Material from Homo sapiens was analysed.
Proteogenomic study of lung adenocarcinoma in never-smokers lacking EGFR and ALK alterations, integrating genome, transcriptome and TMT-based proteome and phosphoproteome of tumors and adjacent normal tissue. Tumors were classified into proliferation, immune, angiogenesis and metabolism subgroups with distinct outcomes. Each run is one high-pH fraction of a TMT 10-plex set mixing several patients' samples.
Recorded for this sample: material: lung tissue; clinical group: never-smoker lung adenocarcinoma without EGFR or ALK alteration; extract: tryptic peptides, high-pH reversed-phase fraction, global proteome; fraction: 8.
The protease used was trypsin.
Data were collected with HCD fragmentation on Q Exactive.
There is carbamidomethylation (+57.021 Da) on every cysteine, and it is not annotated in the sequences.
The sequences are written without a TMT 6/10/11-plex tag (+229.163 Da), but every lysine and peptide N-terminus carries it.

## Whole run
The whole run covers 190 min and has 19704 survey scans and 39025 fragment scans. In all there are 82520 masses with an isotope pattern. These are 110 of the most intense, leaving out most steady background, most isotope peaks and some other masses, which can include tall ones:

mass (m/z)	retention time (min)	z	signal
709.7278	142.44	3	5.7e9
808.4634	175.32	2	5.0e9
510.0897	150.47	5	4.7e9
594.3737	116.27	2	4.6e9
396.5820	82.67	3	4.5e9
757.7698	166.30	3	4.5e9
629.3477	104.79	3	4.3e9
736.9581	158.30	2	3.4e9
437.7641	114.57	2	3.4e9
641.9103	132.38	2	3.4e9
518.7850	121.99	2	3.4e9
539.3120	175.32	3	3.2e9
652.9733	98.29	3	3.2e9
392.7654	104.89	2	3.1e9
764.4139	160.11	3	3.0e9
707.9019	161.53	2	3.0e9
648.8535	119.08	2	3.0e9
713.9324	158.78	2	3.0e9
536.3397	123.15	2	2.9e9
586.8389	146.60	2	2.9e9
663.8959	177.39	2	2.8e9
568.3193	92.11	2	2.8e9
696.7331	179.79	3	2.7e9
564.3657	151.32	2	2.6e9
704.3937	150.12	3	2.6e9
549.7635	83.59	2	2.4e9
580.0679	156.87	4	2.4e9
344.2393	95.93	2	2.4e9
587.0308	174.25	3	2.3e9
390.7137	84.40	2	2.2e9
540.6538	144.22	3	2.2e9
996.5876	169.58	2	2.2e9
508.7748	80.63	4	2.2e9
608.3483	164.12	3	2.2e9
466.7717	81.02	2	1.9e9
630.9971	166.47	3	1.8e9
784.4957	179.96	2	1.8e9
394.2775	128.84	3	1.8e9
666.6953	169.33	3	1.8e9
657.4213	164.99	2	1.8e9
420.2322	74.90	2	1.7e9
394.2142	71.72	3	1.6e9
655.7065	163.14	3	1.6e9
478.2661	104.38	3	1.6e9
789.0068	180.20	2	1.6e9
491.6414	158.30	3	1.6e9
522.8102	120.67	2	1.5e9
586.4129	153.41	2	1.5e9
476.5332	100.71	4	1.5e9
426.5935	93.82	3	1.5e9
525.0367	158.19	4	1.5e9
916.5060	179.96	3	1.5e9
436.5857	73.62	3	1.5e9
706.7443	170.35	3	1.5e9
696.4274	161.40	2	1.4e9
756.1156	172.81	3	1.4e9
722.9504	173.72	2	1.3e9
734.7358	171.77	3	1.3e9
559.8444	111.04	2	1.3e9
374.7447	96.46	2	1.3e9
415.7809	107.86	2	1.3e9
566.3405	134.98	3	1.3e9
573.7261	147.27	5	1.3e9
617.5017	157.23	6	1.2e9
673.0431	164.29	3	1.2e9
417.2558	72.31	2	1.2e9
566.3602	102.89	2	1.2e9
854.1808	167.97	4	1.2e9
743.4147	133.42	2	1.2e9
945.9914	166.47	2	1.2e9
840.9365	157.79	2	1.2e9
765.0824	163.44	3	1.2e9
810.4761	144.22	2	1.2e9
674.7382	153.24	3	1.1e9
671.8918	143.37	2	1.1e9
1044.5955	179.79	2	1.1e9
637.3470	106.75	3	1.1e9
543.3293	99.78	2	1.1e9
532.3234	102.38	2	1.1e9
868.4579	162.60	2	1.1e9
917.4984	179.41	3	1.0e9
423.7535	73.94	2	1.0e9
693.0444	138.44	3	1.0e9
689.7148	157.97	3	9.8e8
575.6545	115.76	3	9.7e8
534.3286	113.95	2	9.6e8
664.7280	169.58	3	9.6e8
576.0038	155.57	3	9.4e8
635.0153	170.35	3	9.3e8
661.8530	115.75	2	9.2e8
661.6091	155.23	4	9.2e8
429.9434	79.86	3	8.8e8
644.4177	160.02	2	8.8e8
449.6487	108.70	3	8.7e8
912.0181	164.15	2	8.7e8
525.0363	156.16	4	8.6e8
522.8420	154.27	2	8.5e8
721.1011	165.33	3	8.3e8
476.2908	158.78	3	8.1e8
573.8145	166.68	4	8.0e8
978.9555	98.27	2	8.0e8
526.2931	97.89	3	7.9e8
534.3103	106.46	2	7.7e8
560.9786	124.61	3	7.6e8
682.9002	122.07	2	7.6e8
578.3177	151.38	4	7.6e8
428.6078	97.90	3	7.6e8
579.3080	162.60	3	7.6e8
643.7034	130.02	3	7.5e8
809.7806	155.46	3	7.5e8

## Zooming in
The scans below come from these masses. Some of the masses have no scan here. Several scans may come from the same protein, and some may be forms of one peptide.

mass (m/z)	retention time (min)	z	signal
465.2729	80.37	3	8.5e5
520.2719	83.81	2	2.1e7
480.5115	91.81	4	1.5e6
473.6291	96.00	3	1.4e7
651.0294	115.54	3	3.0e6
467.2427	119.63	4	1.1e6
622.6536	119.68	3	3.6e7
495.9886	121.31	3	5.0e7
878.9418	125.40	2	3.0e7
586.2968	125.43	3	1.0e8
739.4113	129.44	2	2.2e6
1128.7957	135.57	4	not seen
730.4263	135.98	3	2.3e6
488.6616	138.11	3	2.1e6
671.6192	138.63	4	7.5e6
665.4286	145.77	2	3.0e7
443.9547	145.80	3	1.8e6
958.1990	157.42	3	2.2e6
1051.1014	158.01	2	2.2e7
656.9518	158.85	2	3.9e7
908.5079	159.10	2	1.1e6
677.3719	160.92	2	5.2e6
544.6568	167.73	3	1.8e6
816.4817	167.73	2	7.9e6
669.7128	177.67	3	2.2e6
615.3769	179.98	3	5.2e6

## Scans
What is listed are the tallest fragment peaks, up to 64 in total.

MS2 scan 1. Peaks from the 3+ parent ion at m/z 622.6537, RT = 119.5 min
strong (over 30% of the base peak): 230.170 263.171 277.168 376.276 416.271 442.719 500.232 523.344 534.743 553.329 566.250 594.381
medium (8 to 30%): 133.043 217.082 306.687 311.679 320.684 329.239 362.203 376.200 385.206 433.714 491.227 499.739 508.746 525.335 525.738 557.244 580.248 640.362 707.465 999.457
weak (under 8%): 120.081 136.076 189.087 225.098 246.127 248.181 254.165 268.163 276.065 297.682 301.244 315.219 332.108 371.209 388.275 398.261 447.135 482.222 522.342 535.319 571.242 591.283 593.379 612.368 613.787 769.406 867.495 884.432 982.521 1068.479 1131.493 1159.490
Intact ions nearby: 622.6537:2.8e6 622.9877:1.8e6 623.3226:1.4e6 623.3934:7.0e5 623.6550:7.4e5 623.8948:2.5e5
What each peak is: 376.28 y1 +K, 523.34 y2 +F, 594.38 y3 +A, 707.47 y4 +L, 867.50 y5 +C, 982.52 y6 +D, 329.24 b1 +V, 416.27 b2 +S, 553.33 b3 +H, 277.17 b3^2+, 640.36 b4 +S, 320.68 b4^2+, 769.41 b5 +E, 385.21 b5^2+, 884.43 b6 +D, 442.72 b6^2+, 999.46 b7 +D, 500.23 b7^2+, 1159.49 b8 +C, 580.25 b8^2+, 398.26 b2-18, 535.32 b3-18, 268.16 b3-18^2+, 311.68 b4-18^2+, 376.20 b5-18^2+, 433.71 b6-18^2+, 491.23 b7-18^2+, 571.24 b8-18^2+, 301.24 a1, 388.28 a2, 525.34 a3, 612.37 a4, 1131.49 a8, 189.09 int. SE-28, 217.08 int. SE, 225.10 int. SH, 276.07 int. DC, 332.11 int. SED, 447.14 int. SEDD, 120.08 F immonium, 133.04 C(cam) immonium, 230.17 whole tag
Top candidate: VSHSEDDCLAFK
Certainty: 0.99
From: Complement C3 (C3, P01024)

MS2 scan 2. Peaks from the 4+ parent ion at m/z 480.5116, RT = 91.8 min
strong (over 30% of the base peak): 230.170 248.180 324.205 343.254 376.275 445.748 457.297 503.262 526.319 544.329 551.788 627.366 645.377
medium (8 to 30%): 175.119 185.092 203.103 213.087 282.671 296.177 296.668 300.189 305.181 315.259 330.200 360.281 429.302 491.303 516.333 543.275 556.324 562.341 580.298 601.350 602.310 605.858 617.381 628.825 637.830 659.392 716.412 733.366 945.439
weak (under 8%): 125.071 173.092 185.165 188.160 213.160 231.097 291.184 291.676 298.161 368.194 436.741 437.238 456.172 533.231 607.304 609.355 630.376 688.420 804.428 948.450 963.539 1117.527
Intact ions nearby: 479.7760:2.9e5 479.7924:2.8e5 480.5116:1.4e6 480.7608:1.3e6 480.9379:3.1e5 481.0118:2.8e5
What each peak is: 376.28 y1 +K, 491.30 y2 +D, 324.21 y3^2+ +R, 445.75 y5^2+ +QD, 503.26 y6^2+ +D, 551.79 y7^2+ +P, 368.19 y7^3+, 602.31 y8^2+ +T, 637.83 y9^2+ +A, 343.25 b1 +I, 457.30 b2 +N, 544.33 b3 +S, 645.38 b4 +T, 716.41 b5 +A, 630.38 y3-17, 436.74 y5-18^2+, 437.24 y5-17^2+, 543.28 y7-17^2+, 628.83 y9-18^2+, 526.32 b3-18, 627.37 b4-18, 315.26 a1, 429.30 a2, 516.33 a3, 617.38 a4, 688.42 a5, 173.09 int. TA, 185.09 int. PD-28, 213.09 int. PD, 456.17 int. PDQD, 230.17 whole tag
Top candidate: INSTATPDQDRDK
Certainty: 0.99
From: STE20-like serine/threonine-protein kinase (SLK, Q9H2G2)

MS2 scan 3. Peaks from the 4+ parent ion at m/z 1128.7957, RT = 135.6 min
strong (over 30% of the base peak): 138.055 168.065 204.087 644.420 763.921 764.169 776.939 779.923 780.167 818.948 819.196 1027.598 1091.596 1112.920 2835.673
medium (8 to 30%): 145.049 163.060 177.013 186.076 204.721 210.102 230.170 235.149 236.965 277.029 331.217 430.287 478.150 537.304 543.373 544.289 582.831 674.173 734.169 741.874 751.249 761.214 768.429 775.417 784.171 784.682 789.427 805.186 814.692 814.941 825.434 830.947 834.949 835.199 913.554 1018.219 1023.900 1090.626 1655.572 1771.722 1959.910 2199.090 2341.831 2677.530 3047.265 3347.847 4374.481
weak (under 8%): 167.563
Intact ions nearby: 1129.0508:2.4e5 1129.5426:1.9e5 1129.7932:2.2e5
What each peak is: 1090.63 y7, 776.94 y11^2+, 331.22 b1 +T, 430.29 b2 +V, 543.37 b3 +L, 644.42 b4 +T, 913.55 b7 +PAT, 1027.60 b8 +N, 582.83 b9^2+ +H, 741.87 b12^2+ +M[+15.9949]GN, 537.30 y7-17^2+, 768.43 y11-17^2+, 138.06 HexNAc fragment, 168.07 HexNAc-2H2O, 186.08 HexNAc-H2O, 204.09 HexNAc, 784.17 Y0^4+, 834.95 Y1^4+, 1112.92 Y1^3+, 230.17 whole tag, 835.20 Y1^4+ 13C
Top candidate: TVLTPATNHM[+15.9949]GN[+1378.4757]VTFTIPANREFK
Certainty: 0.90
From: Complement C3 (C3, P01024)

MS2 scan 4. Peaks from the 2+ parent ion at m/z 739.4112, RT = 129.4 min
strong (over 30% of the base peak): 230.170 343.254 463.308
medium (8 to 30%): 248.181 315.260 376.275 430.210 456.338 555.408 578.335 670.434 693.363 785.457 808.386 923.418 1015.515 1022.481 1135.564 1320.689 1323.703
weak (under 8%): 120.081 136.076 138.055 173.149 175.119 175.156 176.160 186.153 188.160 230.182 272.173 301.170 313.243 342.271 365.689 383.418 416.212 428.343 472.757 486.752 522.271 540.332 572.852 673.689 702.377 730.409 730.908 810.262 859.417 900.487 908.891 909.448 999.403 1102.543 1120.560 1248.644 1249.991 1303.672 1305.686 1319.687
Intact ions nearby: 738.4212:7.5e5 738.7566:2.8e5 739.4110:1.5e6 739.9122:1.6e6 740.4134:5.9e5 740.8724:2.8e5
What each peak is: 376.28 y1 +K, 463.31 y2 +S, 578.34 y3 +D, 693.36 y4 +D, 808.39 y5 +D, 923.42 y6 +D, 1022.48 y7 +V, 1135.56 y8 +I, 343.25 b1 +I, 456.34 b2 +I, 555.41 b3 +V, 670.43 b4 +D, 785.46 b5 +D, 900.49 b6 +D, 1015.52 b7 +D, 1102.54 b8 +S, 315.26 a1, 428.34 a2, 730.41 precursor-18^2+, 230.17 whole tag, 730.91 precursor-18^2+ 13C
Top candidate: IIVDDDDSK
Certainty: 0.99
From: Maspardin (SPG21, Q9NZD8)

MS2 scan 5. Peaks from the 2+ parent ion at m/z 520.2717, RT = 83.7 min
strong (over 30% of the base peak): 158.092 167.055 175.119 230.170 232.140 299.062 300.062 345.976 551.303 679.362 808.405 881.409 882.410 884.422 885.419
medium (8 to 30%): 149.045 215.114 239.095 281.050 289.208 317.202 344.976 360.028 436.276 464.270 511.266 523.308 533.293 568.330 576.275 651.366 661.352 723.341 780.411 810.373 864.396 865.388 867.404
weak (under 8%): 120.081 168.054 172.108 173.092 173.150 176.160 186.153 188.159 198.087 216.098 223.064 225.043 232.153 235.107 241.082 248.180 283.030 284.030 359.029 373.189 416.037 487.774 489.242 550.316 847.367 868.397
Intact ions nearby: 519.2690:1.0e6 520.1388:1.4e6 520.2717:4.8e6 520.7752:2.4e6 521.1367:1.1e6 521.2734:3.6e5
What each peak is: 175.12 y1 +R, 232.14 y2 +G, 489.24 y4 +QE, 576.28 y5 +S, 723.34 y6 +F, 317.20 b1 +S, 464.27 b2 +F, 551.30 b3 +S, 679.36 b4 +Q, 808.41 b5 +E, 158.09 y1-17, 215.11 y2-17, 533.29 b3-18, 661.35 b4-18, 289.21 a1, 436.28 a2, 523.31 a3, 651.37 a4, 780.41 a5, 511.27 precursor-18^2+, 120.08 F immonium, 230.17 whole tag
Top candidate: SFSQEGR
Certainty: 0.99
From: RNA-binding protein RO60 (RO60, P10155)

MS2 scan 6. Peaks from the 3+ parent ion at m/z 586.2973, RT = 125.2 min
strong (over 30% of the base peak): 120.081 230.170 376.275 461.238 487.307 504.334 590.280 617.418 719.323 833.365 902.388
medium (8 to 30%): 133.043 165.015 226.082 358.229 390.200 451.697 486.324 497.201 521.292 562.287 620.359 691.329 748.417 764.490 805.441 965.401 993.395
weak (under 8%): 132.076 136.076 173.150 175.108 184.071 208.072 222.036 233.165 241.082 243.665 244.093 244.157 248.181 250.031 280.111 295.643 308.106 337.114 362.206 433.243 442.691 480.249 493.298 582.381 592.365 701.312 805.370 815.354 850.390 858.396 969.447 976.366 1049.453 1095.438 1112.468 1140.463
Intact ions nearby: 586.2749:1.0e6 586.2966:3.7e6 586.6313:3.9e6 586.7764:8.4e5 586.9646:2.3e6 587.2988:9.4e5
What each peak is: 376.28 y1 +K, 504.33 y2 +Q, 617.42 y3 +I, 764.49 y4 +F, 390.20 b1 +C, 461.24 b2 +A, 590.28 b3 +E, 719.32 b4 +E, 833.37 b5 +N, 993.40 b6 +C, 1140.46 b7 +F, 486.32 y2-18, 487.31 y2-17, 244.16 y2-17^2+, 701.31 b4-18, 815.35 b5-18, 976.37 b6-17, 362.21 a1, 433.24 a2, 562.29 a3, 691.33 a4, 805.37 a5, 965.40 a6, 1112.47 a7, 226.08 int. EN-18, 244.09 int. EN, 280.11 int. CF-28, 308.11 int. CF, 120.08 F immonium, 133.04 C(cam) immonium, 230.17 whole tag
Top candidate: CAEENCFIQK
Certainty: 0.99
From: Complement C3 (C3, P01024)

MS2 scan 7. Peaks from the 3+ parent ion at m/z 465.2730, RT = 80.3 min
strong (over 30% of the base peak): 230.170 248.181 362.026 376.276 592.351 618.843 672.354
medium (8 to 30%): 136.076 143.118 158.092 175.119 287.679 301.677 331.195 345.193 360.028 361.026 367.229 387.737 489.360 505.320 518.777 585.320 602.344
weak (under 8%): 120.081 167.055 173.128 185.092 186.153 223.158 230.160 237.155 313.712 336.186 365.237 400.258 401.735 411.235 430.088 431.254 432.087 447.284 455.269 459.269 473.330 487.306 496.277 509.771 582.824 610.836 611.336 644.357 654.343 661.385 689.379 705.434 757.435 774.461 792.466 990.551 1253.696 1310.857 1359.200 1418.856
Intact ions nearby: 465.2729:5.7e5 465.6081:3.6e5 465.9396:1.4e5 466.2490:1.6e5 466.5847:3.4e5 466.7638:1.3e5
What each peak is: 376.28 y1 +K, 505.32 y2 +E, 592.35 y3 +S, 705.43 y4 +L, 792.47 y5 +S, 237.16 b2^2+ +RS, 602.34 b3 +E, 301.68 b3^2+, 689.38 b4 +S, 345.19 b4^2+, 401.74 b5^2+ +L, 509.77 b7^2+ +SE, 487.31 y2-18, 774.46 y5-18, 585.32 b3-17, 672.35 b4-17, 336.19 b4-18^2+, 661.39 a4, 459.27 precursor-18^3+, 230.17 whole tag
Top candidate: RSESLSEK
Certainty: 0.99
From: Synaptopodin-2 (SYNPO2, Q9UMS6)

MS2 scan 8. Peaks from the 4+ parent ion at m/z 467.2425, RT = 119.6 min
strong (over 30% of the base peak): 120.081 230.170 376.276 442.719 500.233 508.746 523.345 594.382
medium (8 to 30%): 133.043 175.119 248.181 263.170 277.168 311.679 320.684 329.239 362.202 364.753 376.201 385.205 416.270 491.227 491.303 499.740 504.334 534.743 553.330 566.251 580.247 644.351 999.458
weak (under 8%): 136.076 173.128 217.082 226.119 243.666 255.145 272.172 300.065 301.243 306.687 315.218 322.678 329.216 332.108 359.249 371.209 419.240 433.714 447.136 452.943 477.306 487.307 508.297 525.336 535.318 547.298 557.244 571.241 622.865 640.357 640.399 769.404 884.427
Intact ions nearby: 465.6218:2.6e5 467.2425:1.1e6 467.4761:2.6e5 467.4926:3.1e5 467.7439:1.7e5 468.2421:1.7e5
Same neutral mass as scan 1, in a different charge state and at about the same time. Recurring here: that scan's b6, b6^2+, b7, b7^2+, b8^2+, y1, y2 and y3.
What each peak is: 376.28 y1 +K, 523.35 y2 +F, 594.38 y3 +A, 329.24 b1 +V, 416.27 b2 +S, 553.33 b3 +H, 277.17 b3^2+, 640.36 b4 +S, 320.68 b4^2+, 769.40 b5 +E, 385.21 b5^2+, 884.43 b6 +D, 442.72 b6^2+, 999.46 b7 +D, 500.23 b7^2+, 580.25 b8^2+ +C, 359.25 y1-17, 535.32 b3-18, 311.68 b4-18^2+, 376.20 b5-18^2+, 433.71 b6-18^2+, 491.23 b7-18^2+, 571.24 b8-18^2+, 301.24 a1, 525.34 a3, 217.08 int. SE, 332.11 int. SED, 447.14 int. SEDD, 120.08 F immonium, 133.04 C(cam) immonium, 230.17 whole tag
Top candidate: VSHSEDDCLAFK
Certainty: 0.99
From: Complement C3 (C3, P01024)

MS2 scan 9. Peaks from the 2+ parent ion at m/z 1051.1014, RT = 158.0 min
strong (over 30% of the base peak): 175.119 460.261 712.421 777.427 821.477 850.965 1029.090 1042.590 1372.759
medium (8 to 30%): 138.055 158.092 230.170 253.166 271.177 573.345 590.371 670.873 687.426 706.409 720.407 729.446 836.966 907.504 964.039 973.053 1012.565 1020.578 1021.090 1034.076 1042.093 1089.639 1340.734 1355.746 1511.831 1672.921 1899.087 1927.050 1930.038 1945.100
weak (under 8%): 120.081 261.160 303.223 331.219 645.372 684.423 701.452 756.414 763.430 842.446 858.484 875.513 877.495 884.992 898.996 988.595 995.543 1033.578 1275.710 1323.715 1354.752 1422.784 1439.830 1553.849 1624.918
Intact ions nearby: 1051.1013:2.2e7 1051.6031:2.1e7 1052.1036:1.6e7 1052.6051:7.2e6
What each peak is: 175.12 y1 +R, 875.51 y7, 988.60 y8 +L, 1089.64 y9 +T, 1275.71 y11 +GE, 1372.76 y12 +P, 821.48 y14^2+ +LR, 331.22 b1 +T, 460.26 b2 +E, 573.35 b3 +L, 729.45 b4 +R, 1012.57 b7 +PGE, 1340.73 b10 +TLN, 670.87 b10^2+, 720.41 b11^2+ +V, 1553.85 b12 +N, 777.43 b12^2+, 850.97 b13^2+ +F, 907.50 b14^2+ +L, 964.04 b15^2+ +L, 158.09 y1-17, 271.18 y2-17, 645.37 y5-17, 858.48 y7-17, 1354.75 y12-18, 1511.83 y13-17, 756.41 y13-17^2+, 1624.92 y14-17, 712.42 b4-17, 995.54 b7-17, 1323.72 b10-17, 1422.78 b11-17, 842.45 b13-17^2+, 899.00 b14-17^2+, 303.22 a1, 701.45 a4, 1042.09 precursor-18^2+, 1042.59 precursor-17^2+, 261.16 int. FL, 120.08 F immonium, 230.17 whole tag
Top candidate: TELRPGETLNVNFLLR
Certainty: 0.99
From: Complement C3 (C3, P01024)

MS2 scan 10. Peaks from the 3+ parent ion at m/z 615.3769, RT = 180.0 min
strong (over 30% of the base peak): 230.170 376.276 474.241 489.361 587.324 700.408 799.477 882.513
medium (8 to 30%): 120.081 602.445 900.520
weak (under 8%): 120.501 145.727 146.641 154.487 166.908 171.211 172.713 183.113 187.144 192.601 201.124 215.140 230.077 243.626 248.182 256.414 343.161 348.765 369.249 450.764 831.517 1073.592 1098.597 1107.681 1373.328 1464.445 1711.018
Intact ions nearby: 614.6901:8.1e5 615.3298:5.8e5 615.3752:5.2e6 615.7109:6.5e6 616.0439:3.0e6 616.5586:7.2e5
What each peak is: 376.28 y1 +K, 489.36 y2 +I, 602.45 y3 +L, 831.52 y5 +ND, 474.24 b2 +ED, 587.32 b3 +I, 700.41 b4 +L, 799.48 b5 +V, 900.52 b6 +T, 882.51 b6-18, 183.11 int. VT-18, 187.14 int. TL-28, 201.12 int. VT, 215.14 int. TL, 230.08 int. ND, 343.16 int. LND, 230.17 whole tag
Top candidate: EDILVTLNDLIK
Certainty: 0.99
From: Cytoskeleton-associated protein 2 (CKAP2, Q8WWK9)

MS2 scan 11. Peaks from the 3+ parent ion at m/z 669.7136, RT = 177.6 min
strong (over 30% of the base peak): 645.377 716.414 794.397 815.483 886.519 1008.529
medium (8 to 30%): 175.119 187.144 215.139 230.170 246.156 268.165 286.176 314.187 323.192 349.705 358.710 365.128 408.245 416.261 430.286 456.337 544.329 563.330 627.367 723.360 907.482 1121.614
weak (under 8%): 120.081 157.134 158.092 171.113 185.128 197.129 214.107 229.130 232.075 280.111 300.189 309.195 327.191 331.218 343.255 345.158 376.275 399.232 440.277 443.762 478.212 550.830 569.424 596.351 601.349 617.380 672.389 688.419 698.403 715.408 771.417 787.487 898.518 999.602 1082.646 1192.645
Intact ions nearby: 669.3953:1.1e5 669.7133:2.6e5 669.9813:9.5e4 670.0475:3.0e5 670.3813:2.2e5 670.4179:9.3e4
What each peak is: 175.12 y1 +R, 246.16 y2 +A, 416.26 y4 +GL, 563.33 y5 +F, 723.36 y6 +C, 794.40 y7 +A, 907.48 y8 +L, 1008.53 y9 +T, 1121.61 y10 +I, 1192.65 y11 +A, 331.22 b1 +T, 430.29 b2 +V, 544.33 b3 +N, 645.38 b4 +T, 716.41 b5 +A, 815.48 b6 +V, 886.52 b7 +A, 999.60 b8 +I, 158.09 y1-17, 229.13 y2-17, 399.23 y4-17, 627.37 b4-18, 698.40 b5-18, 1082.65 b9-18, 617.38 a4, 688.42 a5, 787.49 a6, 157.13 int. AI-28, 171.11 int. AV, 185.13 int. AI, 187.14 int. IT-28, 197.13 int. IT-18, 215.14 int. IT, 232.08 int. AC, 268.17 int. AIT-18, 286.18 int. AIT, 345.16 int. LAC, 365.13 int. CFG, 478.21 int. CFGL, 120.08 F immonium, 230.17 whole tag
Top candidate: TVNTAVAITLACFGLAR
Certainty: 0.99
From: Arginase-1 (ARG1, P05089)

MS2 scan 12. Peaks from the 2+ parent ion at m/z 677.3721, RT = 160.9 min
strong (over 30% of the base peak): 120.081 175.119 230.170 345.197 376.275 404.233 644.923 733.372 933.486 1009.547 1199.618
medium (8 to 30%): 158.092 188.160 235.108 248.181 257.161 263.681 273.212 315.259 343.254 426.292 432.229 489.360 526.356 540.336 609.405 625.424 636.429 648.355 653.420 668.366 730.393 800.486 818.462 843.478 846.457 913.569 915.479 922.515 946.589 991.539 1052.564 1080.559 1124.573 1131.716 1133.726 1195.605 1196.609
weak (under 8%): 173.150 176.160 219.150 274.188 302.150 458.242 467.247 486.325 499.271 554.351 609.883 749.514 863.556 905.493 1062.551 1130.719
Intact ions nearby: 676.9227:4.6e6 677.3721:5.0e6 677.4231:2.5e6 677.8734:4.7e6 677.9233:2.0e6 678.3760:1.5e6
What each peak is: 175.12 y1 +R, 274.19 y2 +V, 922.52 y8, 1009.55 y9 +S, 345.20 b1 +D, 432.23 b2 +S, 733.37 b5 +PFG, 846.46 b6 +L, 933.49 b7 +S, 1080.56 b8 +F, 158.09 y1-17, 257.16 y2-17, 905.49 y8-17, 991.54 y9-18, 915.48 b7-18, 1062.55 b8-18, 404.23 a2, 818.46 a6, 1052.56 a8, 668.37 precursor-18^2+, 235.11 int. SF, 302.15 int. PFG, 120.08 F immonium, 230.17 whole tag
Top candidate: DSPFGLSFVR
Certainty: 0.99
From: DNA repair protein XRCC1 (XRCC1, P18887)

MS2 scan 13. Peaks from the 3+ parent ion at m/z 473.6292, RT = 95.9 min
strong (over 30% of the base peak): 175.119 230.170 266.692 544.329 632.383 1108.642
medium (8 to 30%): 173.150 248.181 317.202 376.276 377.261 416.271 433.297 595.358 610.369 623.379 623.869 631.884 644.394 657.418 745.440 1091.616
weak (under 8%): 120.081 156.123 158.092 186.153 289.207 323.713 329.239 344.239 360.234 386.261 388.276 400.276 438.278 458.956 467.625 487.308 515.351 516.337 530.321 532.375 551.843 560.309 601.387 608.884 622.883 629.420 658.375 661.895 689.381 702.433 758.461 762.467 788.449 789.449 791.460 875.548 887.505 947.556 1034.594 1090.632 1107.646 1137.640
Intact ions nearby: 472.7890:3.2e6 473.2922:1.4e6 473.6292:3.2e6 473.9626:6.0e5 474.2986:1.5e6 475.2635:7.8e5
What each peak is: 175.12 y1 +R, 532.38 y2 +K, 266.69 y2^2+, 762.47 y4 +TE, 875.55 y5 +L, 438.28 y5^2+, 551.84 y7^2+ +VQ, 317.20 b1 +S, 416.27 b2 +V, 544.33 b3 +Q, 657.42 b4 +L, 758.46 b5 +T, 887.51 b6 +E, 622.88 b7^2+ +K, 158.09 y1-17, 515.35 y2-17, 644.39 y3-17, 745.44 y4-17, 289.21 a1, 388.28 a2, 516.34 a3, 629.42 a4, 467.63 precursor-18^3+, 230.17 whole tag
Top candidate: SVQLTEKR
Certainty: 0.99
From: Complement C3 (C3, P01024)

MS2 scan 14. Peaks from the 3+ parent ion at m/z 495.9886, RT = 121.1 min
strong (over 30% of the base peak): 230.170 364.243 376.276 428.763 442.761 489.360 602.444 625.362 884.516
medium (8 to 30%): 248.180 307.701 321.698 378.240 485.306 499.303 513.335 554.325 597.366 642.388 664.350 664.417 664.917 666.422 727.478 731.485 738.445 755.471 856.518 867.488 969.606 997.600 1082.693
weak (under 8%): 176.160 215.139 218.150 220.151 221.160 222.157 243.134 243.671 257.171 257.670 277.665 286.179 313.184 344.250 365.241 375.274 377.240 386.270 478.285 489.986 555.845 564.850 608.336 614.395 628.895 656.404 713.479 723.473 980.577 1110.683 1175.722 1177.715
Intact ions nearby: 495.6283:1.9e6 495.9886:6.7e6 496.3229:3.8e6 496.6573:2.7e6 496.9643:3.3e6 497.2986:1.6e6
What each peak is: 376.28 y1 +K, 489.36 y2 +I, 602.44 y3 +L, 731.49 y4 +E, 386.27 b1 +R, 257.67 b2^2+ +Q, 286.18 b3^2+ +G, 642.39 b4 +A, 321.70 b4^2+, 755.47 b5 +L, 378.24 b5^2+, 884.52 b6 +E, 442.76 b6^2+, 997.60 b7 +L, 499.30 b7^2+, 1110.68 b8 +I, 555.85 b8^2+, 713.48 y4-18, 554.33 b3-17, 277.67 b3-17^2+, 625.36 b4-17, 313.18 b4-17^2+, 738.45 b5-17, 867.49 b6-17, 980.58 b7-17, 614.40 a4, 727.48 a5, 856.52 a6, 969.61 a7, 1082.69 a8, 489.99 precursor-18^3+, 215.14 int. LE-28, 243.13 int. LE, 230.17 whole tag
Top candidate: RQGALELIK
Certainty: 0.99
From: Complement C3 (C3, P01024)

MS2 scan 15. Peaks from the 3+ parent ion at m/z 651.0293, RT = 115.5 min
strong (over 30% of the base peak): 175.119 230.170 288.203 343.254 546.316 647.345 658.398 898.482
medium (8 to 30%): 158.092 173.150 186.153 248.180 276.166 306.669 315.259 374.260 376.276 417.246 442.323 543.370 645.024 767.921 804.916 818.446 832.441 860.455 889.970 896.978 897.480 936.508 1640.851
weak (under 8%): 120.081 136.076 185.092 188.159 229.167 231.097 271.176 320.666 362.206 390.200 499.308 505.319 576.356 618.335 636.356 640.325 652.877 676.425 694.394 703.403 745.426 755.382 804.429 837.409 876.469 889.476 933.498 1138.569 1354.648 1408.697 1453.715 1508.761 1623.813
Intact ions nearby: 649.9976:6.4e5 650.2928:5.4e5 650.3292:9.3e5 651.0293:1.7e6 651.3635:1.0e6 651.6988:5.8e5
What each peak is: 175.12 y1 +R, 288.20 y2 +L, 417.25 y3 +E, 546.32 y7^2+, 755.38 y11^2+, 804.92 y12^2+ +V, 343.25 b1 +I, 442.32 b2 +V, 543.37 b3 +T, 658.40 b4 +D, 745.43 b5 +S, 860.46 b6 +D, 652.88 b8^2+ +SK, 703.40 b9^2+ +T, 767.92 b10^2+ +E, 832.44 b11^2+ +E, 158.09 y1-17, 271.18 y2-17, 694.39 b9-18^2+, 315.26 a1, 645.02 precursor-18^3+, 231.10 int. TE, 230.17 whole tag
Top candidate: IVTDSDSKTEELR
Certainty: 0.99
From: STE20-like serine/threonine-protein kinase (SLK, Q9H2G2)

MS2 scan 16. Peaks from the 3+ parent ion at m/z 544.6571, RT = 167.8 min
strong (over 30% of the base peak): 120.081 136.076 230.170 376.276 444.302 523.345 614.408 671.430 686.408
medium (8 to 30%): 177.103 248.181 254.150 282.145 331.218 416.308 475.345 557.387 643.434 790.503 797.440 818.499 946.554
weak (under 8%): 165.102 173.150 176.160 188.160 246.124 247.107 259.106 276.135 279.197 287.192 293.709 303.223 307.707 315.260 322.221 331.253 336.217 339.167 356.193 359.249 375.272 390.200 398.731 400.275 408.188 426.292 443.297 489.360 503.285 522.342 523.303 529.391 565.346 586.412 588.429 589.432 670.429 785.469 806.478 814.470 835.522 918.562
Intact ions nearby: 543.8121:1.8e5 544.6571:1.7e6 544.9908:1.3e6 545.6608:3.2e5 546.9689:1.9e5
What each peak is: 376.28 y1 +K, 523.35 y2 +F, 686.41 y3 +Y, 814.47 y4 +Q, 331.22 b1 +T, 444.30 b2 +I, 557.39 b3 +L, 614.41 b4 +G, 671.43 b5 +G, 818.50 b6 +F, 946.55 b7 +Q, 359.25 y1-17, 797.44 y4-17, 426.29 b2-18, 303.22 a1, 416.31 a2, 529.39 a3, 586.41 a4, 643.43 a5, 790.50 a6, 918.56 a7, 276.14 int. FQ, 120.08 F immonium, 136.08 Y immonium, 230.17 whole tag
Top candidate: TILGGFQYFK
Certainty: 0.99
From: Lipase member H (LIPH, Q8WWY8)

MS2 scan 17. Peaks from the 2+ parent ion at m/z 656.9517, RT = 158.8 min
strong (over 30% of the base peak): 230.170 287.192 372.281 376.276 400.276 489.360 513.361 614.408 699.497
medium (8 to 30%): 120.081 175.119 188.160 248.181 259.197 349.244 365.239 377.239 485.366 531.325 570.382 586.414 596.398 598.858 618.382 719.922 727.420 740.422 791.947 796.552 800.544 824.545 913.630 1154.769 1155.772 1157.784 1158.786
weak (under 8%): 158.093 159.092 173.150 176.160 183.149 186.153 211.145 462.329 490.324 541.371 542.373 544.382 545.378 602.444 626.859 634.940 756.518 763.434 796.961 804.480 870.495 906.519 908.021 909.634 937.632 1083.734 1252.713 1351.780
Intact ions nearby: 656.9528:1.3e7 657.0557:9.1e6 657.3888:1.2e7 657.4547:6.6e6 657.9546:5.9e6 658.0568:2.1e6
What each peak is: 376.28 y1 +K, 489.36 y2 +I, 602.44 y3 +I, 699.50 y4 +P, 800.54 y5 +T, 913.63 y6 +L, 287.19 b1 +G, 400.28 b2 +L, 513.36 b3 +L, 614.41 b4 +T, 824.55 b6 +PI, 937.63 b7 +I, 596.40 b4-18, 259.20 a1, 372.28 a2, 485.37 a3, 586.41 a4, 796.55 a6, 909.63 a7, 183.15 int. PI-28, 211.15 int. PI, 230.17 whole tag
Top candidate: GLLTPIIK
Certainty: 0.99
From: Pyruvate dehydrogenase protein X component, mitochondrial (PDHX, O00330)

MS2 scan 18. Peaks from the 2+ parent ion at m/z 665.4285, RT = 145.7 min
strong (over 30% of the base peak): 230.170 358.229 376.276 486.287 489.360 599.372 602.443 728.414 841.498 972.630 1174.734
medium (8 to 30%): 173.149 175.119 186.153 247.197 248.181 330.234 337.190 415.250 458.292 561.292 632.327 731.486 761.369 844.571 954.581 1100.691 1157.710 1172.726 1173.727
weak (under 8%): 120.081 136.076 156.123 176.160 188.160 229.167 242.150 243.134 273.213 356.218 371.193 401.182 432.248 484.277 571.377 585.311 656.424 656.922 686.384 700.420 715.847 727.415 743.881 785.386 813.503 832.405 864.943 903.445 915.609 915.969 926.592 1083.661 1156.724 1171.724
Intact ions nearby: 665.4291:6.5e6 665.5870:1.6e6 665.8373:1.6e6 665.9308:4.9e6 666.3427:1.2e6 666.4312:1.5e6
Relative to scan 14, the neutral mass is about 156.10 Da lighter. Shared peaks include that scan's y1, y2, y3 and y4. Moved by the same mass: that scan's b4 to 486.29 (b3 here), b5 to 599.37 (b4 here), b6 to 728.41 (b5 here), b7 to 841.50 (b6 here), b8 to 954.58 (b7 here).
What each peak is: 376.28 y1 +K, 489.36 y2 +I, 602.44 y3 +L, 731.49 y4 +E, 844.57 y5 +L, 915.61 y6 +A, 972.63 y7 +G, 358.23 b1 +Q, 415.25 b2 +G, 486.29 b3 +A, 599.37 b4 +L, 728.41 b5 +E, 841.50 b6 +L, 954.58 b7 +I, 330.23 a1, 458.29 a3, 571.38 a4, 700.42 a5, 813.50 a6, 926.59 a7, 656.42 precursor-18^2+, 242.15 int. GAL, 243.13 int. LE, 356.22 int. LEL, 371.19 int. GALE, 230.17 whole tag, 656.92 precursor-18^2+ 13C
Top candidate: QGALELIK
Certainty: 0.99
From: Complement C3 (C3, P01024)

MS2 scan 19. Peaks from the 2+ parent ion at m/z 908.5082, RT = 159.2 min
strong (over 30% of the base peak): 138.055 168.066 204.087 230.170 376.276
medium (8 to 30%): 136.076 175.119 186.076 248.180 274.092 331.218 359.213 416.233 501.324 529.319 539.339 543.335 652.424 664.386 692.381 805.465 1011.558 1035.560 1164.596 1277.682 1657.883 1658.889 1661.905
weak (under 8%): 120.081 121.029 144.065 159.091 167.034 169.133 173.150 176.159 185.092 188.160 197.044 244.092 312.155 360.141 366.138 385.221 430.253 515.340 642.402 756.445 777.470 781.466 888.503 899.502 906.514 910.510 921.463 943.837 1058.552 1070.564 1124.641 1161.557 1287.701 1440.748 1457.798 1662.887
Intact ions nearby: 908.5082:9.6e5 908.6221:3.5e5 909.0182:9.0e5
What each peak is: 376.28 y1 +K, 539.34 y2 +Y, 652.42 y3 +I, 781.47 y4 +E, 910.51 y5 +E, 1011.56 y6 +T, 1124.64 y7 +I, 1287.70 y8 +Y, 1457.80 y10 +GL, 359.21 b1 +E, 416.23 b2 +G, 529.32 b3 +L, 692.38 b4 +Y, 805.47 b5 +I, 906.51 b6 +T, 1035.56 b7 +E, 1164.60 b8 +E, 1277.68 b9 +I, 1440.75 b10 +Y, 888.50 b6-18, 331.22 a1, 501.32 a3, 664.39 a4, 777.47 a5, 899.50 precursor-18^2+, 360.14 int. TEE, 136.08 Y immonium, 230.17 whole tag
Top candidate: EGLYITEEIYK
Certainty: 0.99
From: Arginase-1 (ARG1, P05089)

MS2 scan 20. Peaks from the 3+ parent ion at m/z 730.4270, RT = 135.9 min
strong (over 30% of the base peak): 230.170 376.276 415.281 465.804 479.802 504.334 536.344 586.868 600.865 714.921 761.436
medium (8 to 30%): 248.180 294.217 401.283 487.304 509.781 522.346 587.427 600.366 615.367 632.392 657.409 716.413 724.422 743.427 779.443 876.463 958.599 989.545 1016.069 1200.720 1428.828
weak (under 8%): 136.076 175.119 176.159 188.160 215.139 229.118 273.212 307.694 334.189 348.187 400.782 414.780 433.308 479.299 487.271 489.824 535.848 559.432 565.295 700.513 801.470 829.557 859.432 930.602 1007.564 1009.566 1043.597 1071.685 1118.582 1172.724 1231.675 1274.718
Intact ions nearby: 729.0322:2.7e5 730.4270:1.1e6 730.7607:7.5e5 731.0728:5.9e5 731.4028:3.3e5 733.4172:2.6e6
What each peak is: 376.28 y1 +K, 504.33 y2 +Q, 632.39 y3 +Q, 761.44 y4 +E, 876.46 y5 +D, 989.55 y6 +L, 1118.58 y7 +E, 1231.68 y8 +L, 587.43 b1 +K, 294.22 b1^2+, 700.51 b2 +L, 829.56 b3 +E, 415.28 b3^2+, 958.60 b4 +E, 479.80 b4^2+, 1071.69 b5 +L, 536.34 b5^2+, 1200.72 b6 +E, 600.87 b6^2+, 657.41 b7^2+ +L, 1428.83 b8 +D, 714.92 b8^2+, 779.44 b9^2+ +E, 487.30 y2-17, 615.37 y3-17, 743.43 y4-18, 859.43 y5-17, 559.43 a1, 930.60 a4, 1172.72 a6, 724.42 precursor-18^3+, 229.12 int. LD, 230.17 whole tag
Top candidate: KLEELELDEQQK
Certainty: 0.99
From: Dual specificity mitogen-activated protein kinase kinase 2 (MAP2K2, P36507)

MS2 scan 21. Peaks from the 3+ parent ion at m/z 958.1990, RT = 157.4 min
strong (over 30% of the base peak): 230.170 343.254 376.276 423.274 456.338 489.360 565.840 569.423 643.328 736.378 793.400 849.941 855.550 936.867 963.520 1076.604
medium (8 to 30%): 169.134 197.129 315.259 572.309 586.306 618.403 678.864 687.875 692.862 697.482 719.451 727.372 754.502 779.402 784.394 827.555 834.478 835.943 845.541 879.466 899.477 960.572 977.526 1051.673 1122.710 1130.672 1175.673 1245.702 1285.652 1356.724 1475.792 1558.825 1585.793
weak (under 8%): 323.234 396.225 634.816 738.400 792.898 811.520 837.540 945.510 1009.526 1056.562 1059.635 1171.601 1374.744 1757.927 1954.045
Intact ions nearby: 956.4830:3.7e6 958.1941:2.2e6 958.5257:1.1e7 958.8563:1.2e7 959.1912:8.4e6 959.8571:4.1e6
What each peak is: 376.28 y1 +K, 489.36 y2 +L, 323.23 y3^2+ +R, 845.54 y5 +AE, 423.27 y5^2+, 960.57 y6 +D, 1059.64 y7 +V, 1130.67 y8 +A, 565.84 y8^2+, 1245.70 y9 +D, 1374.74 y10 +E, 687.88 y10^2+, 1475.79 y11 +T, 738.40 y11^2+, 1009.53 y16^2+, 343.25 b1 +I, 456.34 b2 +L, 569.42 b3 +L, 697.48 b4 +Q, 754.50 b5 +G, 855.55 b6 +T, 1051.67 b8 +PV, 1122.71 b9 +A, 1356.72 y10-18, 678.86 y10-18^2+, 1558.83 y12-64, 1757.93 y14-64, 1954.05 y16-64, 977.53 y16-64^2+, 837.54 b6-18, 315.26 a1, 827.56 a6, 936.87 precursor-64^3+, 169.13 int. PV-28, 197.13 int. PV, 396.23 int. PVAQ, 230.17 whole tag
Top candidate: ILLQGTPVAQM[+15.9949]TEDAVDAERLK
Certainty: 0.99
From: Complement C3 (C3, P01024)

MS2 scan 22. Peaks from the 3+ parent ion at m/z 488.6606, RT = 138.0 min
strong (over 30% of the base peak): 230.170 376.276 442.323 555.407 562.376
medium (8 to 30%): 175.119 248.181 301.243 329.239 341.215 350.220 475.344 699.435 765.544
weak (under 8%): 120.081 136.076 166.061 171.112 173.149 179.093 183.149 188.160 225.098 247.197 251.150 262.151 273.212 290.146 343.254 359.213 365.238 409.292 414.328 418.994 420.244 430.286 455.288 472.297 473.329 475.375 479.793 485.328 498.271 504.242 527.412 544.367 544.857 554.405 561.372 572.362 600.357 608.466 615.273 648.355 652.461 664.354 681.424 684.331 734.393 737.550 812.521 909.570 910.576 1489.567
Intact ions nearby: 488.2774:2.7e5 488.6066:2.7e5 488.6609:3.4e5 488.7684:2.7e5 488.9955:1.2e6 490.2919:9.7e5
What each peak is: 376.28 y1 +K, 475.34 y2 +V, 562.38 y3 +S, 699.44 y4 +H, 350.22 y4^2+, 812.52 y5 +L, 909.57 y6 +P, 455.29 y6^2+, 329.24 b1 +V, 442.32 b2 +L, 555.41 b3 +I, 652.46 b4 +P, 765.54 b5 +L, 544.86 b8^2+ +HSV, 544.37 y3-18, 681.42 y4-18, 341.22 y4-18^2+, 301.24 a1, 414.33 a2, 527.41 a3, 737.55 a5, 225.10 int. HS, 251.15 int. LH, 230.17 whole tag, 910.58 y6 13C
Top candidate: VLIPLHSVK
Certainty: 0.99
From: Serine/threonine-protein phosphatase 2A 56 kDa regulatory subunit beta isoform (PPP2R5B, Q15173)

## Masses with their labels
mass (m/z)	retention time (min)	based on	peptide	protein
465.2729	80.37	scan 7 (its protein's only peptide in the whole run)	RSESLSEK	SYNPO2 (rests on one peptide)
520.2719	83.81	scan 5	SFSQEGR	RO60
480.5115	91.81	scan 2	INSTATPDQDRDK	SLK
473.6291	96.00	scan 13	SVQLTEKR	C3
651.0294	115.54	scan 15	IVTDSDSKTEELR	SLK
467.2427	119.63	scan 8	VSHSEDDCLAFK	C3
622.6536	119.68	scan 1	VSHSEDDCLAFK	C3
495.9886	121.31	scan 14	RQGALELIK	C3
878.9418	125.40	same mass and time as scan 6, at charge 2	CAEENCFIQK	C3
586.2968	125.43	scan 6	CAEENCFIQK	C3
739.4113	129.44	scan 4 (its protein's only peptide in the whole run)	IIVDDDDSK	SPG21 (rests on one peptide)
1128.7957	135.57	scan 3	TVLTPATNHM[+15.9949]GN[+1378.4757]VTFTIPANREFK	C3
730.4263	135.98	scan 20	KLEELELDEQQK	MAP2K2
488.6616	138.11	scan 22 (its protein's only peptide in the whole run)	VLIPLHSVK	PPP2R5B (rests on one peptide)
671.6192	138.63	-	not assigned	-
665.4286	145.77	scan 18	QGALELIK	C3
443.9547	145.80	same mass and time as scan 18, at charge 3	QGALELIK	C3
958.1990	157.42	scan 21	ILLQGTPVAQM[+15.9949]TEDAVDAERLK	C3
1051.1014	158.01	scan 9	TELRPGETLNVNFLLR	C3
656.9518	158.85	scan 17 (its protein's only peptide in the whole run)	GLLTPIIK	PDHX (rests on one peptide)
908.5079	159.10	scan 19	EGLYITEEIYK	ARG1
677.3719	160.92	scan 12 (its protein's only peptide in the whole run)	DSPFGLSFVR	XRCC1 (rests on one peptide)
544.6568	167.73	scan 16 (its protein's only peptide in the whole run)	TILGGFQYFK	LIPH (rests on one peptide)
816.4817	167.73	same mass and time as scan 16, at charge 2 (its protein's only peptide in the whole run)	TILGGFQYFK	LIPH (rests on one peptide)
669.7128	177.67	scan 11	TVNTAVAITLACFGLAR	ARG1
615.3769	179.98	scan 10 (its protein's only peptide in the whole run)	EDILVTLNDLIK	CKAP2 (rests on one peptide)

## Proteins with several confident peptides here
- Scans 1, 3, 6, 8, 9, 13, 14, 18 and 21: 8 peptides of Complement C3 (C3, P01024). These scans cover residues 74-97, 463-478, 672-679, 980-1001, 1042-1050, 1451-1462 and 1513-1522 of its 1663 residues.
- Scans 2 and 15: 2 peptides of STE20-like serine/threonine-protein kinase (SLK, Q9H2G2). These scans cover residues 812-824 and 1092-1104 of its 1235 residues.
- Scans 11 and 19: 2 peptides of Arginase-1 (ARG1, P05089). These scans cover residues 256-266 and 292-308 of its 322 residues.